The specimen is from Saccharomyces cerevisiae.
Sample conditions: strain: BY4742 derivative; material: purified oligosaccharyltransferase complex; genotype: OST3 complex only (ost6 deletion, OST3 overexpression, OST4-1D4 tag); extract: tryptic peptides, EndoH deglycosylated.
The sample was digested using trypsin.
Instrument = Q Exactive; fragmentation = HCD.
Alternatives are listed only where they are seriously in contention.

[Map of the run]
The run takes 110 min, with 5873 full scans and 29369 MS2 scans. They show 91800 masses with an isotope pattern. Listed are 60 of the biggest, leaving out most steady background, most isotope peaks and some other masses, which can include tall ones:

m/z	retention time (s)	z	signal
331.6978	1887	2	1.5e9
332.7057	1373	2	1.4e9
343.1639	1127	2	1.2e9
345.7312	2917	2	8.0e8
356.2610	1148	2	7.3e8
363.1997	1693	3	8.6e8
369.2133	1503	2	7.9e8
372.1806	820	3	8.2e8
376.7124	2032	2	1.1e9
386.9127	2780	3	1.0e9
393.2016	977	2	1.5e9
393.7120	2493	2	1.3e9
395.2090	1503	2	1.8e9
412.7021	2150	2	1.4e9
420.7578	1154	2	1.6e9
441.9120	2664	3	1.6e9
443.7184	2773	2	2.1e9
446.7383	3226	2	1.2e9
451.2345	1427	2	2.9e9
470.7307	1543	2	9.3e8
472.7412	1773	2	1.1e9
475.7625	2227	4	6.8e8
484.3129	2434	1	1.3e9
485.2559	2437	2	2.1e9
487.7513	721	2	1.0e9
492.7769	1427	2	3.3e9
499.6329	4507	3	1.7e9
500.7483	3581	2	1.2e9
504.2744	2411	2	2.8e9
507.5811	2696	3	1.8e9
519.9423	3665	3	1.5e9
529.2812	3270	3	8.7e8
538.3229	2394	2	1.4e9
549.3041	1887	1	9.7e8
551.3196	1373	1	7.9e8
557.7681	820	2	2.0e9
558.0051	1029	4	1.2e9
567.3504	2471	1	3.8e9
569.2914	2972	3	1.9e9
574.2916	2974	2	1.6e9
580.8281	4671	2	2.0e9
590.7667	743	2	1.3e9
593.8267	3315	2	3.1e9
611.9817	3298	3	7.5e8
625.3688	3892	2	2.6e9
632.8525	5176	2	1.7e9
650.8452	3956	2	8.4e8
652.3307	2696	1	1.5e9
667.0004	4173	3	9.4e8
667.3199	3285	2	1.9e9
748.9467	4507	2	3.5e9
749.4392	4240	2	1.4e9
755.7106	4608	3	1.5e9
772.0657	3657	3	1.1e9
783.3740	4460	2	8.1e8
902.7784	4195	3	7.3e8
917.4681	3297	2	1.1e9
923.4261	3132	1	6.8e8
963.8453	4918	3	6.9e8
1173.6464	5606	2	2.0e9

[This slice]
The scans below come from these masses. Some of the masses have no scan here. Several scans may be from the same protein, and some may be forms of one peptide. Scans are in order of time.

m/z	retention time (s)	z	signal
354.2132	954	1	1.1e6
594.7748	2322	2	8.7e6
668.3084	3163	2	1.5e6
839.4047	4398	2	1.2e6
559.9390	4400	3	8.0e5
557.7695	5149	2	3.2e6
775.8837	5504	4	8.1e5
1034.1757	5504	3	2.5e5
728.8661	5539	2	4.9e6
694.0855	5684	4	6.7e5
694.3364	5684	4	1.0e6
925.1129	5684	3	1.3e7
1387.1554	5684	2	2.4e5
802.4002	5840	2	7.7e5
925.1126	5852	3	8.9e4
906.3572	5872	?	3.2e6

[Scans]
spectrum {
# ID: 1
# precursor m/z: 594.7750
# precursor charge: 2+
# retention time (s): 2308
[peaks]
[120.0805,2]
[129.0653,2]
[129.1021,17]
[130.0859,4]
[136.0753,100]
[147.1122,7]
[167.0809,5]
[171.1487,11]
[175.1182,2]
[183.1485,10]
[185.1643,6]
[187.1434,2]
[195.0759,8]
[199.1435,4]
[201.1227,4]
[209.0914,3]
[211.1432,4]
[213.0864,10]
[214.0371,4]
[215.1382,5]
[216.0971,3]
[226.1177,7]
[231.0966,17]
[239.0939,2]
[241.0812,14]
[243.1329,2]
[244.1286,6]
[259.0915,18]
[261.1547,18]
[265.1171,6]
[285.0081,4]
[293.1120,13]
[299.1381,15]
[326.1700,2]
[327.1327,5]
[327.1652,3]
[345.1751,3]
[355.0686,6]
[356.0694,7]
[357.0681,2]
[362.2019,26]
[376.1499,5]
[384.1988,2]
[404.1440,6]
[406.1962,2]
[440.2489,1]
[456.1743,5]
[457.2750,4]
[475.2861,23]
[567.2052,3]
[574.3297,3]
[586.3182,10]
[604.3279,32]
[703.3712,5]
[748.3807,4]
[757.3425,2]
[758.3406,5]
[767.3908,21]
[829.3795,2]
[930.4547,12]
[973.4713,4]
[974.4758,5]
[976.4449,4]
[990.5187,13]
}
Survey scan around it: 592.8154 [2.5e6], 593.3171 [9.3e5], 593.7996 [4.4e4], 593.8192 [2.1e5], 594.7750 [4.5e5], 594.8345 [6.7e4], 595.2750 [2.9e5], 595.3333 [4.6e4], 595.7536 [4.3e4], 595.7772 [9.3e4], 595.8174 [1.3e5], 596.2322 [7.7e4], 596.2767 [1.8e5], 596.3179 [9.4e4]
Potential peptides:
1. EEYYELTNK (near certain, 99%)
Protein: Dolichyl-diphosphooligosaccharide--protein glycosyltransferase subunit 1 (OST1, P41543)
Ions assigned:
129.1021 → y1-H2O
130.0859 → y1-NH3
136.0753 → immonium Y
147.1122 → y1
187.1434 → internal-LT-CO
215.1382 → internal-LT
216.0971 → internal-TN
231.0966 → a2
241.0812 → b2-H2O
243.1329 → internal-EL
244.1286 → y2-NH3
259.0915 → b2
261.1547 → y2
265.1171 → internal-EY-CO
293.1120 → internal-EY
299.1381 → internal-YY-CO
327.1327 → internal-YY
345.1751 → y3-NH3
362.2019 → y3
384.1988 → y6 2+
404.1440 → b3-H2O
406.1962 → internal-YEL
456.1743 → internal-EYY
457.2750 → y4-H2O
475.2861 → y4
567.2052 → b4-H2O
586.3182 → y5-H2O
604.3279 → y5
767.3908 → y6
930.4547 → y7

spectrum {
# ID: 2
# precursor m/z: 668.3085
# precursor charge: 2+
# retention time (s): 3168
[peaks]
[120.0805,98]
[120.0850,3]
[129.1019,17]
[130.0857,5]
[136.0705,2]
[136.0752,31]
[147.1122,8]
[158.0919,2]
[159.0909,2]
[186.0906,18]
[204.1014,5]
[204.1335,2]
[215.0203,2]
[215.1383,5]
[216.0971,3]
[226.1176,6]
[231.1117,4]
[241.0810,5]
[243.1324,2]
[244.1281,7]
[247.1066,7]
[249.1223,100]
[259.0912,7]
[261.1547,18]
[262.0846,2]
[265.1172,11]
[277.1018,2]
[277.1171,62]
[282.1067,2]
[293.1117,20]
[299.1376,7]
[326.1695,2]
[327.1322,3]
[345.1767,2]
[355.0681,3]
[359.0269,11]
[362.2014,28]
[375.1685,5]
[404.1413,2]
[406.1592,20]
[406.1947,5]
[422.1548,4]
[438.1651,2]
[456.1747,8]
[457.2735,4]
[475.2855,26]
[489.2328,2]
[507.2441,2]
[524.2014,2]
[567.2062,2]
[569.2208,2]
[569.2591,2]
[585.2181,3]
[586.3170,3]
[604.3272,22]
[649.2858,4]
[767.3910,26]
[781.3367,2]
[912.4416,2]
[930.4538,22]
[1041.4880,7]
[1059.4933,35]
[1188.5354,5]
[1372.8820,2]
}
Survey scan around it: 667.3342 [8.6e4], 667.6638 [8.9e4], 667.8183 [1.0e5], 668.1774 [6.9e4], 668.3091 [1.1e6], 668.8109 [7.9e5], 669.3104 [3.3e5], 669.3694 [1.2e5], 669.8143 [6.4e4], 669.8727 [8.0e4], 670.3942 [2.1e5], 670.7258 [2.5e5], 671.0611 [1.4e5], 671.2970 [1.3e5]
Compared with scan 1, this peptide measures about 147.07 Da heavier. Recurring here: that scan's y1, y2, y3, y4, y5, y6 and y7. Moved by the same mass: that scan's b2 to 406.1592 (b3 here).
Potential peptides:
1. FEEYYELTNK (near certain, 99%)
Protein: Dolichyl-diphosphooligosaccharide--protein glycosyltransferase subunit 1 (OST1, P41543)
Ions assigned:
120.0805 → immonium F
129.1019 → y1-H2O
130.0857 → y1-NH3
136.0752 → immonium Y
147.1122 → y1
215.1383 → internal-LT
216.0971 → internal-TN
241.0810 → internal-EE-H2O
243.1324 → internal-EL
244.1281 → y2-NH3
249.1223 → a2
259.0912 → internal-EE
261.1547 → y2
265.1172 → internal-EY-CO
277.1171 → b2
293.1117 → internal-EY
299.1376 → internal-YY-CO
327.1322 → internal-YY
345.1767 → y3-NH3
362.2014 → y3
404.1413 → internal-EEY-H2O
406.1592 → b3
406.1947 → internal-YEL
422.1548 → internal-EEY
438.1651 → internal-EYY-H2O
456.1747 → internal-EYY
457.2735 → y4-H2O
475.2855 → y4
507.2441 → internal-YELT
569.2208 → b4
569.2591 → internal-YYEL
585.2181 → internal-EEYY
586.3170 → y5-H2O
604.3272 → y5
767.3910 → y6
912.4416 → y7-H2O
930.4538 → y7
1041.4880 → y8-H2O
1059.4933 → y8
1188.5354 → y9

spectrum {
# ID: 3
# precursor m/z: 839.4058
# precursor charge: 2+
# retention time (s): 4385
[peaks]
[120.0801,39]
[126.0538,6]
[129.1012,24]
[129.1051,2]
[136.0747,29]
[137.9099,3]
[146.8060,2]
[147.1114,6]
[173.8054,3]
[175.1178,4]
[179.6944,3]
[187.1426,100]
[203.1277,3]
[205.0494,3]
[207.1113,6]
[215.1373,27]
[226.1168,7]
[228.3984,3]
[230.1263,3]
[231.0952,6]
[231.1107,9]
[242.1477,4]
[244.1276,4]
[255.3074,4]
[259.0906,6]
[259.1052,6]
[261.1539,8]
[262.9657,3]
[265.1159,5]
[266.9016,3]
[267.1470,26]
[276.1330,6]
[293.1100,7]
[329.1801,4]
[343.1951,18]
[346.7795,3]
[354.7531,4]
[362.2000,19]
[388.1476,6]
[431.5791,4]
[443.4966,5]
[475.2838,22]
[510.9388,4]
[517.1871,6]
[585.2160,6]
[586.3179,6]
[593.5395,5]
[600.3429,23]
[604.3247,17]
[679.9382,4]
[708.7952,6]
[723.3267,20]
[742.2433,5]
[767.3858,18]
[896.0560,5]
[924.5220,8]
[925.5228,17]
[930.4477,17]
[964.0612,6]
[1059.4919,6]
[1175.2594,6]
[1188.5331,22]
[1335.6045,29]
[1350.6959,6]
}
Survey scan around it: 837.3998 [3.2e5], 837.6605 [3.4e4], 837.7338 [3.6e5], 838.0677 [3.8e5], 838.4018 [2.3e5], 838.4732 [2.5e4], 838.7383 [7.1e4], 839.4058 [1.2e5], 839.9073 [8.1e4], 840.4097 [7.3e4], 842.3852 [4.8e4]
Relative to scan 2, the neutral mass is about 342.19 Da heavier. Shared peaks include that scan's y2, y3, y4, y5, y6, y7, y8 and y9.
Potential peptides:
1. TIQFEEYYELTNK (near certain, 99%)
Protein: Dolichyl-diphosphooligosaccharide--protein glycosyltransferase subunit 1 (OST1, P41543)
Ions assigned:
120.0801 → immonium F
129.1012 → y1-H2O
136.0747 → immonium Y
147.1114 → y1
187.1426 → a2
215.1373 → b2
231.0952 → internal-EE-CO
242.1477 → internal-IQ
244.1276 → y2-NH3
259.0906 → internal-EE
261.1539 → y2
265.1159 → internal-EY-CO
276.1330 → internal-QF
293.1100 → internal-EY
329.1801 → internal-LTN
343.1951 → b3
362.2000 → y3
475.2838 → y4
585.2160 → internal-EEYY
586.3179 → y5-H2O
604.3247 → y5
723.3267 → y11-H2O 2+
767.3858 → y6
930.4477 → y7
1059.4919 → y8
1188.5331 → y9
1335.6045 → y10

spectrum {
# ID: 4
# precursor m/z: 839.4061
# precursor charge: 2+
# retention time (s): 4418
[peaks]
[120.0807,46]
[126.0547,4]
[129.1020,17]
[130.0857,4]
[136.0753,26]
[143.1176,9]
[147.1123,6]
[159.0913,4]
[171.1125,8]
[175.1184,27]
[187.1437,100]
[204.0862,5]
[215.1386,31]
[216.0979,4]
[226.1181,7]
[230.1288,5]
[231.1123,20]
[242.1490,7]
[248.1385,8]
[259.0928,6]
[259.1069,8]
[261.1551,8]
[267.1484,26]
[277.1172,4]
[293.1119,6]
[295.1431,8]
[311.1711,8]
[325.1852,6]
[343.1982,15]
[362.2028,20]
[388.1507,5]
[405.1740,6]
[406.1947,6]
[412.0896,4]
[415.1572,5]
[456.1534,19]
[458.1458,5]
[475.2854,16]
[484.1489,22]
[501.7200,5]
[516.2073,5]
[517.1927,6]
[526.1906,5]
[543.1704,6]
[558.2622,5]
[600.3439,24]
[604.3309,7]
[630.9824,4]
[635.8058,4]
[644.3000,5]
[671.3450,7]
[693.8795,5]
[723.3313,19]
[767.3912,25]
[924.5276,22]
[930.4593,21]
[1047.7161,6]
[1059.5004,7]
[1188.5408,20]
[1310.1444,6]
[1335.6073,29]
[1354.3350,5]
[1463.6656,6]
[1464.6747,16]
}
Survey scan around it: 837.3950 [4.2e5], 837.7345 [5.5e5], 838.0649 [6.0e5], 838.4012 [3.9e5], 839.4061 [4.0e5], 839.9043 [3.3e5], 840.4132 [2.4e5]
Same precursor as scan 3. Shared peaks include scan 3's y3, y4, y5, y6, y7, y8, y9 and y10.
Potential peptides:
1. TIQFEEYYELTNK (near certain, 99%)
Protein: Dolichyl-diphosphooligosaccharide--protein glycosyltransferase subunit 1 (OST1, P41543)
Ions assigned:
120.0807 → immonium F
129.1020 → y1-H2O
130.0857 → y1-NH3
136.0753 → immonium Y
147.1123 → y1
187.1437 → a2
215.1386 → b2
216.0979 → internal-TN
242.1490 → internal-IQ
259.0928 → internal-EE
259.1069 → internal-FE-H2O
261.1551 → y2
277.1172 → internal-FE
293.1119 → internal-EY
325.1852 → b3-H2O
343.1982 → b3
362.2028 → y3
405.1740 → internal-QFE
406.1947 → internal-YEL
475.2854 → y4
604.3309 → y5
723.3313 → y11-H2O 2+
767.3912 → y6
930.4593 → y7
1059.5004 → y8
1188.5408 → y9
1335.6073 → y10
1463.6656 → y11

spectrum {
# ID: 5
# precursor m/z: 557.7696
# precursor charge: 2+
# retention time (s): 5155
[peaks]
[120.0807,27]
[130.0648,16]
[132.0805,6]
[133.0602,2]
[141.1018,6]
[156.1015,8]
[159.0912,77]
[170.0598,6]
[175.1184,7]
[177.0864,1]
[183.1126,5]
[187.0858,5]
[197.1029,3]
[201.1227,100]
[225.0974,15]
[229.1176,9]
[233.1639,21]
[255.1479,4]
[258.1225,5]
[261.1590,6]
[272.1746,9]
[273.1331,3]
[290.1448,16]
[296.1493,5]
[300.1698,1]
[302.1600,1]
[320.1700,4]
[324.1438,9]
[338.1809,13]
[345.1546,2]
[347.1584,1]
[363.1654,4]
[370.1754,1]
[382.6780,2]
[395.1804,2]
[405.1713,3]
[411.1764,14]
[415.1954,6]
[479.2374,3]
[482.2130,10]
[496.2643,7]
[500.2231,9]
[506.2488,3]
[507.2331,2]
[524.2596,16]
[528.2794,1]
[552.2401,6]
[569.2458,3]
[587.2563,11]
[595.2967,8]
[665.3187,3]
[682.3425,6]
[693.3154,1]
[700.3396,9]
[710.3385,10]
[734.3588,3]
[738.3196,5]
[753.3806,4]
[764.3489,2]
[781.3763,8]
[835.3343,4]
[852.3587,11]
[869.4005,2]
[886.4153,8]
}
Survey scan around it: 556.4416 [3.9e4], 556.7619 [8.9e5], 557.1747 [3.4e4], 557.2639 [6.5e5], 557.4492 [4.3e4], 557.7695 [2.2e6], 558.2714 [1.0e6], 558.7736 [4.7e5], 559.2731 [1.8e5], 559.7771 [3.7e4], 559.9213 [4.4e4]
Potential peptides:
1. DIWLSHWAS (near certain, 99%)
Protein: Dolichyl-diphosphooligosaccharide--protein glycosyltransferase subunit 1 (OST1, P41543)
Ions assigned:
159.0912 → immonium W
177.0864 → y2
197.1029 → internal-SH-CO
201.1227 → a2
225.0974 → internal-SH
229.1176 → b2
258.1225 → internal-WA
272.1746 → internal-IW-CO
296.1493 → internal-HW-CO
300.1698 → internal-IW
320.1700 → internal-LSH-H2O
324.1438 → internal-HW
338.1809 → internal-LSH
345.1546 → y3-H2O
363.1654 → y3
395.1804 → internal-HWA
411.1764 → internal-SHW
415.1954 → b3
482.2130 → y4-H2O
500.2231 → y4
524.2596 → internal-WLSH
528.2794 → b4
569.2458 → y5-H2O
587.2563 → y5
700.3396 → y6
734.3588 → b6-H2O
886.4153 → y7

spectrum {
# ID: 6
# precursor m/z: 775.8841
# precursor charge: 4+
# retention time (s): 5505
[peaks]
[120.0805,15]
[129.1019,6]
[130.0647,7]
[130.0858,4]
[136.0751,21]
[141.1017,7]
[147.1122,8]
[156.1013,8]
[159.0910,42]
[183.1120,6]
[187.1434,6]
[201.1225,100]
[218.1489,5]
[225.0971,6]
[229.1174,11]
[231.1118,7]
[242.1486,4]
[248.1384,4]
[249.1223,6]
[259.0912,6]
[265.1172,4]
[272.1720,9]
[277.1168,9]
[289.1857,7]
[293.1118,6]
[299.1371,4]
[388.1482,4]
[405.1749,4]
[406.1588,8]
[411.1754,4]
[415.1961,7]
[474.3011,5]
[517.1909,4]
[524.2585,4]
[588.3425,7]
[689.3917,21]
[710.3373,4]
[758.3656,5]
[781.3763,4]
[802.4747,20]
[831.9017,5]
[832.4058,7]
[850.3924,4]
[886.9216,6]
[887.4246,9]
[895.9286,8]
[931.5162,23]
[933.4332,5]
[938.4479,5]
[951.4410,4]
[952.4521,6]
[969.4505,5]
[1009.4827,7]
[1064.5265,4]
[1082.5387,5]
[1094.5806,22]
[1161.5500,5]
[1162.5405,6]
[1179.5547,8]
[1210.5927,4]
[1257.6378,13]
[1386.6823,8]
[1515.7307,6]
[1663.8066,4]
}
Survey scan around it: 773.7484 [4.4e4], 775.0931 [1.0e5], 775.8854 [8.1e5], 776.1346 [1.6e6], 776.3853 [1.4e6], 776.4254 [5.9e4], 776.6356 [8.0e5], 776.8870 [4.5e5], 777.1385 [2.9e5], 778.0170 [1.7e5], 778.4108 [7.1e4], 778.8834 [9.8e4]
Potential peptides:
1. DIWLSHWASTIQFEEYYELTNK(+57.02)AAK (very likely, 90%)
Protein: Dolichyl-diphosphooligosaccharide--protein glycosyltransferase subunit 1 (OST1, P41543)
Ions assigned:
120.0805 → immonium F
129.1019 → y1-H2O
130.0858 → y1-NH3
136.0751 → immonium Y
147.1122 → y1
159.0910 → immonium W
201.1225 → a2
218.1489 → y2
225.0971 → internal-SH
229.1174 → b2
242.1486 → internal-IQ
249.1223 → internal-FE-CO
259.0912 → internal-EE
265.1172 → internal-EY-CO
277.1168 → internal-FE
289.1857 → y3
293.1118 → internal-EY
388.1482 → internal-FEE-H2O
405.1749 → internal-QFE
406.1588 → internal-FEE
411.1754 → internal-SHW
415.1961 → b3
474.3011 → y4
524.2585 → internal-WLSH
588.3425 → y5
689.3917 → y6
758.3656 → y12 2+
802.4747 → y7
831.9017 → y13 2+
832.4058 → y13 2+ iso1
886.9216 → y14-H2O 2+
887.4246 → y14-NH3 2+
895.9286 → y14 2+
931.5162 → y8
938.4479 → b7
1009.4827 → b8
1094.5806 → y9
1179.5547 → b10-H2O
1257.6378 → y10
1386.6823 → y11
1515.7307 → y12

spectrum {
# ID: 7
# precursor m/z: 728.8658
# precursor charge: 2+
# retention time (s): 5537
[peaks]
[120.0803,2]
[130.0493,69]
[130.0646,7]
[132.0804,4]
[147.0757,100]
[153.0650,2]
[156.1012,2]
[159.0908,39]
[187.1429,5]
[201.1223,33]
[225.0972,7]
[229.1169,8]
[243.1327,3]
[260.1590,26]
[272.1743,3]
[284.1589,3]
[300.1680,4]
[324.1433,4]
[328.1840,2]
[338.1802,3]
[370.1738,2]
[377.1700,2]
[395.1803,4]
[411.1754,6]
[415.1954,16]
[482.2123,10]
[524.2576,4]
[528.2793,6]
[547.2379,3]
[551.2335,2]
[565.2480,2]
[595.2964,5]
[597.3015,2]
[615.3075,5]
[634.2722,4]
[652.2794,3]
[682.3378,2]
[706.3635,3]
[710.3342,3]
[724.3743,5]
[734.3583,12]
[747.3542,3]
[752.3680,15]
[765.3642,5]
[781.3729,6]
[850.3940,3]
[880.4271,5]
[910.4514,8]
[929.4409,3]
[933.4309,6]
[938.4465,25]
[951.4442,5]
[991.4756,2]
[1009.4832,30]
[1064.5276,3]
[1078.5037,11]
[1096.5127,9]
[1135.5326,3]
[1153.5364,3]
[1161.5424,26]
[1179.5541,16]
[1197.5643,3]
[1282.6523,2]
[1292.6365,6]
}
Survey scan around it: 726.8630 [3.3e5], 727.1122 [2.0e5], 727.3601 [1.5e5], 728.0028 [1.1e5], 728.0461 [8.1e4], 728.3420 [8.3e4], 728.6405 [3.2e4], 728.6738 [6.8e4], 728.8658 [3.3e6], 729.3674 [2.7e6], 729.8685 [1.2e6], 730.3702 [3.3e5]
Compared with scan 5, this peptide measures about 342.19 Da heavier. Shared peaks include scan 5's b2, b3 and b4. Moved by the same mass: that scan's y5 to 929.4409 (y8 here).
Potential peptides:
1. DIWLSHWASTIQ (near certain, 99%)
Protein: Dolichyl-diphosphooligosaccharide--protein glycosyltransferase subunit 1 (OST1, P41543)
Ions assigned:
130.0493 → y1-NH3
147.0757 → y1
159.0908 → immonium W
201.1223 → a2
225.0972 → internal-SH
229.1169 → b2
243.1327 → y2-NH3
260.1590 → y2
272.1743 → internal-IW-CO
300.1680 → internal-IW
324.1433 → internal-HW
338.1802 → internal-LSH
395.1803 → internal-HWA
411.1754 → internal-SHW
415.1954 → b3
482.2123 → internal-SHWA
524.2576 → internal-WLSH
528.2793 → b4
597.3015 → b5-H2O
615.3075 → b5
724.3743 → a6
734.3583 → b6-H2O
752.3680 → b6
910.4514 → a7
929.4409 → y8
938.4465 → b7
991.4756 → b8-H2O
1009.4832 → b8
1078.5037 → b9-H2O
1096.5127 → b9
1179.5541 → b10-H2O
1197.5643 → b10
1292.6365 → b11-H2O

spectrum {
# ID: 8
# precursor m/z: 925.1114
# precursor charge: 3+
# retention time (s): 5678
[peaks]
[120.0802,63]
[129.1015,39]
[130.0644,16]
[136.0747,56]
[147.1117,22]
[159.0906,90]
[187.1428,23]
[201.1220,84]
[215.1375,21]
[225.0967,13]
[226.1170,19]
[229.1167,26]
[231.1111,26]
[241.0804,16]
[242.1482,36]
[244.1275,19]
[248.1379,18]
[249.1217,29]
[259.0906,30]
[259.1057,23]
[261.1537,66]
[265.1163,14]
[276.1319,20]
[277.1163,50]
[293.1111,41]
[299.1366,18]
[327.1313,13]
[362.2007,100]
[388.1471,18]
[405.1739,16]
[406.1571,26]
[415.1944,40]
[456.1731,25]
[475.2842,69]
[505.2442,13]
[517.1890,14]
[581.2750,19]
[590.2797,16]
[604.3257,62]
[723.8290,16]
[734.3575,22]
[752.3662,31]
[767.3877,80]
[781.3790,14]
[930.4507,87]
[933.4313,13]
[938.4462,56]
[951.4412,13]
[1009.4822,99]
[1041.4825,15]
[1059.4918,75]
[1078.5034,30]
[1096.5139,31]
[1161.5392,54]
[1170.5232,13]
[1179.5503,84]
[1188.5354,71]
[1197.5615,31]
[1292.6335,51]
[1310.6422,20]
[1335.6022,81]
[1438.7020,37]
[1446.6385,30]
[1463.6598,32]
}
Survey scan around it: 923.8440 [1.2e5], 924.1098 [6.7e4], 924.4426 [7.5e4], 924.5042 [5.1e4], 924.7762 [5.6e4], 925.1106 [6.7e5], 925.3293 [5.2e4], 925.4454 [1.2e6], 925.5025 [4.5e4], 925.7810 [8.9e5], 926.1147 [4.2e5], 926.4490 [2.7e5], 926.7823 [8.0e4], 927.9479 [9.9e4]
Compared with scan 6, the neutral mass is about 327.19 Da lighter. Recurring here: scan 6's b2, b3, b7, b8 and y1. Shifted by that mass: scan 6's y5 to 261.1537 (y2 here), y6 to 362.2007 (y3 here), y7 to 475.2842 (y4 here), y8 to 604.3257 (y5 here), y9 to 767.3877 (y6 here).
Potential peptides:
1. DIWLSHWASTIQFEEYYELTNK (near certain, 99%)
Protein: Dolichyl-diphosphooligosaccharide--protein glycosyltransferase subunit 1 (OST1, P41543)
Ions assigned:
120.0802 → immonium F
129.1015 → y1-H2O
136.0747 → immonium Y
147.1117 → y1
159.0906 → immonium W
187.1428 → internal-TI-CO
201.1220 → a2
215.1375 → internal-TI
225.0967 → internal-SH
229.1167 → b2
241.0804 → internal-EE-H2O
242.1482 → internal-IQ
244.1275 → y2-NH3
248.1379 → internal-QF-CO
249.1217 → internal-FE-CO
259.0906 → internal-EE
259.1057 → internal-FE-H2O
261.1537 → y2
265.1163 → internal-EY-CO
276.1319 → internal-QF
277.1163 → internal-FE
293.1111 → internal-EY
299.1366 → internal-YY-CO
327.1313 → internal-YY
362.2007 → y3
388.1471 → internal-FEE-H2O
405.1739 → internal-QFE
406.1571 → internal-FEE
415.1944 → b3
456.1731 → internal-EYY
475.2842 → y4
505.2442 → b8 2+
590.2797 → b10-H2O 2+
604.3257 → y5
734.3575 → b6-H2O
752.3662 → b6
767.3877 → y6
930.4507 → y7
938.4462 → b7
1009.4822 → b8
1041.4825 → y8-H2O
1059.4918 → y8
1078.5034 → b9-H2O
1096.5139 → b9
1170.5232 → y9-H2O
1179.5503 → b10-H2O
1188.5354 → y9
1197.5615 → b10
1292.6335 → b11-H2O
1310.6422 → b11
1335.6022 → y10
1438.7020 → b12
1446.6385 → y11-NH3
1463.6598 → y11

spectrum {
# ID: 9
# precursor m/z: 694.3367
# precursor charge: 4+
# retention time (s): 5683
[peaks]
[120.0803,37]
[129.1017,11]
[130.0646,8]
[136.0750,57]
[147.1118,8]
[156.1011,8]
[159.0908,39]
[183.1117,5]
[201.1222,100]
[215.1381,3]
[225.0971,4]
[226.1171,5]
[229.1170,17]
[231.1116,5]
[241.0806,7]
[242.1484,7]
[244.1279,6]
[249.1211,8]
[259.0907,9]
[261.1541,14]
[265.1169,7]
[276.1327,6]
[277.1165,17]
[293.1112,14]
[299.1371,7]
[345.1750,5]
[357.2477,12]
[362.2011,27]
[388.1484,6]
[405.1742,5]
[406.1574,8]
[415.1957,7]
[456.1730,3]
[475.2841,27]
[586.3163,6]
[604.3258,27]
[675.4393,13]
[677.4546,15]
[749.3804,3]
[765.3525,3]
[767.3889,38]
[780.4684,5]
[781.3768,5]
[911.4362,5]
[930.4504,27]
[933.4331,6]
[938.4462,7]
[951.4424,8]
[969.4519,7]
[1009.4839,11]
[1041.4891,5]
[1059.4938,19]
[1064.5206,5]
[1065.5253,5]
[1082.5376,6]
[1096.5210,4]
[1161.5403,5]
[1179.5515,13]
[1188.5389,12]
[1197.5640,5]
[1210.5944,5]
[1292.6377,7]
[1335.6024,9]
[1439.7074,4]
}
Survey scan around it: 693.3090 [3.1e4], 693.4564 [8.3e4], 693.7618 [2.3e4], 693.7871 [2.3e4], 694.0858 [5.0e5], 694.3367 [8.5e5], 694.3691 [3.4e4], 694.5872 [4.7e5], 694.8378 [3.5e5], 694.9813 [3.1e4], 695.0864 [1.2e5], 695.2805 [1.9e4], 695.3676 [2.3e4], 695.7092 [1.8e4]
Potential peptides:
1. DIWLSHWASTIQFEEYYELTNK isolated at M+1 (near certain, 99%)
Protein: Dolichyl-diphosphooligosaccharide--protein glycosyltransferase subunit 1 (OST1, P41543)
Ions assigned:
120.0803 → immonium F
129.1017 → y1-H2O
136.0750 → immonium Y
147.1118 → y1
159.0908 → immonium W
201.1222 → a2
215.1381 → internal-TI
225.0971 → internal-SH
229.1170 → b2
241.0806 → internal-EE-H2O
242.1484 → internal-IQ
244.1279 → y2-NH3
249.1211 → internal-FE-CO
259.0907 → internal-EE
261.1541 → y2
265.1169 → internal-EY-CO
276.1327 → internal-QF
277.1165 → internal-FE
293.1112 → internal-EY
345.1750 → y3-NH3
362.2011 → y3
388.1484 → internal-FEE-H2O
405.1742 → internal-QFE
406.1574 → internal-FEE
415.1957 → b3
456.1730 → internal-EYY
475.2841 → y4
586.3163 → y5-H2O
604.3258 → y5
749.3804 → y6-H2O
767.3889 → y6
930.4504 → y7
938.4462 → b7
1009.4839 → b8
1041.4891 → y8-H2O
1059.4938 → y8
1096.5210 → b9
1179.5515 → b10-H2O
1188.5389 → y9
1197.5640 → b10
1292.6377 → b11-H2O
1335.6024 → y10

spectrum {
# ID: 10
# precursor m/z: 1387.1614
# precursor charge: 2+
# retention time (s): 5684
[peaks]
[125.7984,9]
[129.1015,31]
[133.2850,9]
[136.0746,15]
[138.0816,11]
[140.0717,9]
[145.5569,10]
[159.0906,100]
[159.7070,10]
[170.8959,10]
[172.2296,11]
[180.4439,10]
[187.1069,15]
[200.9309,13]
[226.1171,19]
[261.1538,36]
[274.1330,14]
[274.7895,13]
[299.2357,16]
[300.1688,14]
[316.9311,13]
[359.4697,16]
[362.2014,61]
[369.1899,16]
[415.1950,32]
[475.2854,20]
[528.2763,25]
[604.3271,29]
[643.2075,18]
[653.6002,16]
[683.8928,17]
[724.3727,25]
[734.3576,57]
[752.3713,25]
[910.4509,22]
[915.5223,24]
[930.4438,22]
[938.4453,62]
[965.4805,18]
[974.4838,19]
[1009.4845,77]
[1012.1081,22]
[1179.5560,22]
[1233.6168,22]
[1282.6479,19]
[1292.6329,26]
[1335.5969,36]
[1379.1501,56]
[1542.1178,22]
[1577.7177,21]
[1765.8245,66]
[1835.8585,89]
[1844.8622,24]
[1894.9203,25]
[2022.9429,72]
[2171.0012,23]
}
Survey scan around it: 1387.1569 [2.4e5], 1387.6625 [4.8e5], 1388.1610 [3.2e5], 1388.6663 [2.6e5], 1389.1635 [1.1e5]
The same neutral mass as scan 8, at another charge and at about the same time. Shared peaks include that scan's b7, b8, y2, y3, y4, y5, y7 and y10.
Potential peptides:
1. DIWLSHWASTIQFEEYYELTNK (near certain, 99%)
Protein: Dolichyl-diphosphooligosaccharide--protein glycosyltransferase subunit 1 (OST1, P41543)
Ions assigned:
129.1015 → y1-H2O
136.0746 → immonium Y
159.0906 → immonium W
261.1538 → y2
300.1688 → internal-IW
362.2014 → y3
415.1950 → b3
475.2854 → y4
528.2763 → b4
604.3271 → y5
724.3727 → a6
734.3576 → b6-H2O
752.3713 → b6
910.4509 → a7
930.4438 → y7
938.4453 → b7
1009.4845 → b8
1179.5560 → b10-H2O
1292.6329 → b11-H2O
1335.5969 → y10
1835.8585 → y15

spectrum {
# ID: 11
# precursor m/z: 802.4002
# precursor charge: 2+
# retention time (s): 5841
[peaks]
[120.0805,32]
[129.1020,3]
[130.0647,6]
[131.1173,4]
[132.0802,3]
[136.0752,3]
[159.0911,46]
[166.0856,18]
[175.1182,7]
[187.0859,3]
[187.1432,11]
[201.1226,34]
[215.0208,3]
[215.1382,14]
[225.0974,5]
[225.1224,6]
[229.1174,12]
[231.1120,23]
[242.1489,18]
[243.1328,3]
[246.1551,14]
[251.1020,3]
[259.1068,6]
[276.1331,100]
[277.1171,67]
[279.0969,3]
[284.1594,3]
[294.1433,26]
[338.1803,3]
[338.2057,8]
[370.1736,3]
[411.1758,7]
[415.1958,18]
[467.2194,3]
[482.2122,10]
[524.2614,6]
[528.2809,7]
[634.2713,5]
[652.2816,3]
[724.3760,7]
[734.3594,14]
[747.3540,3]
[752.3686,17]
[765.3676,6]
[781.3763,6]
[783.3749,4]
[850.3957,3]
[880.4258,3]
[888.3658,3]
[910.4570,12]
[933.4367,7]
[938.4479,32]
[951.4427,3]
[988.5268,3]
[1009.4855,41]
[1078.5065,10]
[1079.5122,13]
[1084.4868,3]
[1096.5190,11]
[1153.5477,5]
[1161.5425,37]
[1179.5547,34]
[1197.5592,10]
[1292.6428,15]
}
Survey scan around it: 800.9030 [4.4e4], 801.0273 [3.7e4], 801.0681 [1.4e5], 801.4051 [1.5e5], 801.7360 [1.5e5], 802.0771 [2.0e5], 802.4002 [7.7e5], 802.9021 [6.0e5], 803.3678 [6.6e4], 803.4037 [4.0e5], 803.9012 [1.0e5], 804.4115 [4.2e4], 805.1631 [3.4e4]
Against scan 7, this peptide measures about 147.07 Da heavier. Shared peaks include that scan's b2, b3, b4, b6, b7, b8, b9 and b10. Shifted by that mass: scan 7's y1 to 294.1433 (y2 here).
Potential peptides:
1. DIWLSHWASTIQF (near certain, 99%)
Protein: Dolichyl-diphosphooligosaccharide--protein glycosyltransferase subunit 1 (OST1, P41543)
Ions assigned:
120.0805 → immonium F
159.0911 → immonium W
166.0856 → y1
187.1432 → internal-TI-CO
201.1226 → a2
215.1382 → internal-TI
225.0974 → internal-SH
229.1174 → b2
242.1489 → internal-IQ
276.1331 → y2-H2O
277.1171 → y2-NH3
294.1433 → y2
338.1803 → internal-LSH
411.1758 → internal-SHW
415.1958 → b3
482.2122 → internal-SHWA
524.2614 → internal-WLSH
528.2809 → b4
724.3760 → a6
734.3594 → b6-H2O
752.3686 → b6
910.4570 → a7
938.4479 → b7
1009.4855 → b8
1078.5065 → b9-H2O
1079.5122 → b9-H2O iso1
1096.5190 → b9
1179.5547 → b10-H2O
1197.5592 → b10
1292.6428 → b11-H2O

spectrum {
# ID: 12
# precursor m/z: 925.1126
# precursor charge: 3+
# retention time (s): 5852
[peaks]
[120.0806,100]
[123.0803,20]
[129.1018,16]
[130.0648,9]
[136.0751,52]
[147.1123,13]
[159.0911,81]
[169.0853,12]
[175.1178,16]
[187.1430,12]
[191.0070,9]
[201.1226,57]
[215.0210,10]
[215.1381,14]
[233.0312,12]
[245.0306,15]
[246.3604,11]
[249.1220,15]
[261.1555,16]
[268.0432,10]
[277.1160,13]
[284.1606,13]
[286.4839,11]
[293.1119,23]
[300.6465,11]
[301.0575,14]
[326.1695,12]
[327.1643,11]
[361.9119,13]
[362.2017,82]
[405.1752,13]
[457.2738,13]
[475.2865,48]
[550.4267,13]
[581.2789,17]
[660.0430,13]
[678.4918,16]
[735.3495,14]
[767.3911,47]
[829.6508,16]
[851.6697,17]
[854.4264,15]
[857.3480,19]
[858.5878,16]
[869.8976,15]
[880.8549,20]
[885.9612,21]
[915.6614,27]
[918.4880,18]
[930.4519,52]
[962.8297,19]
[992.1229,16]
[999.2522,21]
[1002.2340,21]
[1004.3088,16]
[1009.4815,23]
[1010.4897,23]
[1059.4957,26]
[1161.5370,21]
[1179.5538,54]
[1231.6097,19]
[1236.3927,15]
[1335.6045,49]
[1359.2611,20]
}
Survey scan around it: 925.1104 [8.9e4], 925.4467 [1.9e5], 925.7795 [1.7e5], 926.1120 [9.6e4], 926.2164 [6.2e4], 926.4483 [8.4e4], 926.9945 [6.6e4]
Same precursor as scan 8, but 3 min later. Recurring here: scan 8's y1, y2, y3, y4, y6, y7, y8 and y10.
Potential peptides:
1. DIWLSHWASTIQFEEYYELTNK (very likely, 90%)
Protein: Dolichyl-diphosphooligosaccharide--protein glycosyltransferase subunit 1 (OST1, P41543)
Ions assigned:
120.0806 → immonium F
129.1018 → y1-H2O
136.0751 → immonium Y
147.1123 → y1
159.0911 → immonium W
187.1430 → internal-TI-CO
201.1226 → a2
215.1381 → internal-TI
249.1220 → internal-FE-CO
261.1555 → y2
277.1160 → internal-FE
293.1119 → internal-EY
362.2017 → y3
405.1752 → internal-QFE
457.2738 → y4-H2O
475.2865 → y4
767.3911 → y6
930.4519 → y7
1009.4815 → b8
1010.4897 → b8 iso1
1059.4957 → y8
1179.5538 → b10-H2O
1335.6045 → y10

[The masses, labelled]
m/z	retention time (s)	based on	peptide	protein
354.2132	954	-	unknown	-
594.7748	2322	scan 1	EEYYELTNK	OST1
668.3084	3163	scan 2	FEEYYELTNK	OST1
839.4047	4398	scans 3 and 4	TIQFEEYYELTNK	OST1
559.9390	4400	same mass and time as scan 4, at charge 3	TIQFEEYYELTNK	OST1
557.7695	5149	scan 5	DIWLSHWAS	OST1
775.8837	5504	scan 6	DIWLSHWASTIQFEEYYELTNK(+57.02)AAK	OST1
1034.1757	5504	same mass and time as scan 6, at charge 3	DIWLSHWASTIQFEEYYELTNK(+57.02)AAK	OST1
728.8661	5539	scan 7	DIWLSHWASTIQ	OST1
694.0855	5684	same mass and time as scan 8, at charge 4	DIWLSHWASTIQFEEYYELTNK	OST1
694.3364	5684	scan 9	DIWLSHWASTIQFEEYYELTNK isolated at M+1	OST1
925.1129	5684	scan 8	DIWLSHWASTIQFEEYYELTNK	OST1
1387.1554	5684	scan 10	DIWLSHWASTIQFEEYYELTNK	OST1
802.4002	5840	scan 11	DIWLSHWASTIQF	OST1
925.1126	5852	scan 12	DIWLSHWASTIQFEEYYELTNK	OST1
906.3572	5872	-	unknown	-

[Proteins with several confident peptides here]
- Scans 1, 2, 3, 4, 5, 6, 7, 8, 9, 10, 11 and 12: 8 peptides of Dolichyl-diphosphooligosaccharide--protein glycosyltransferase subunit 1 (OST1, P41543). These scans cover residues 239-263 of its 476 residues.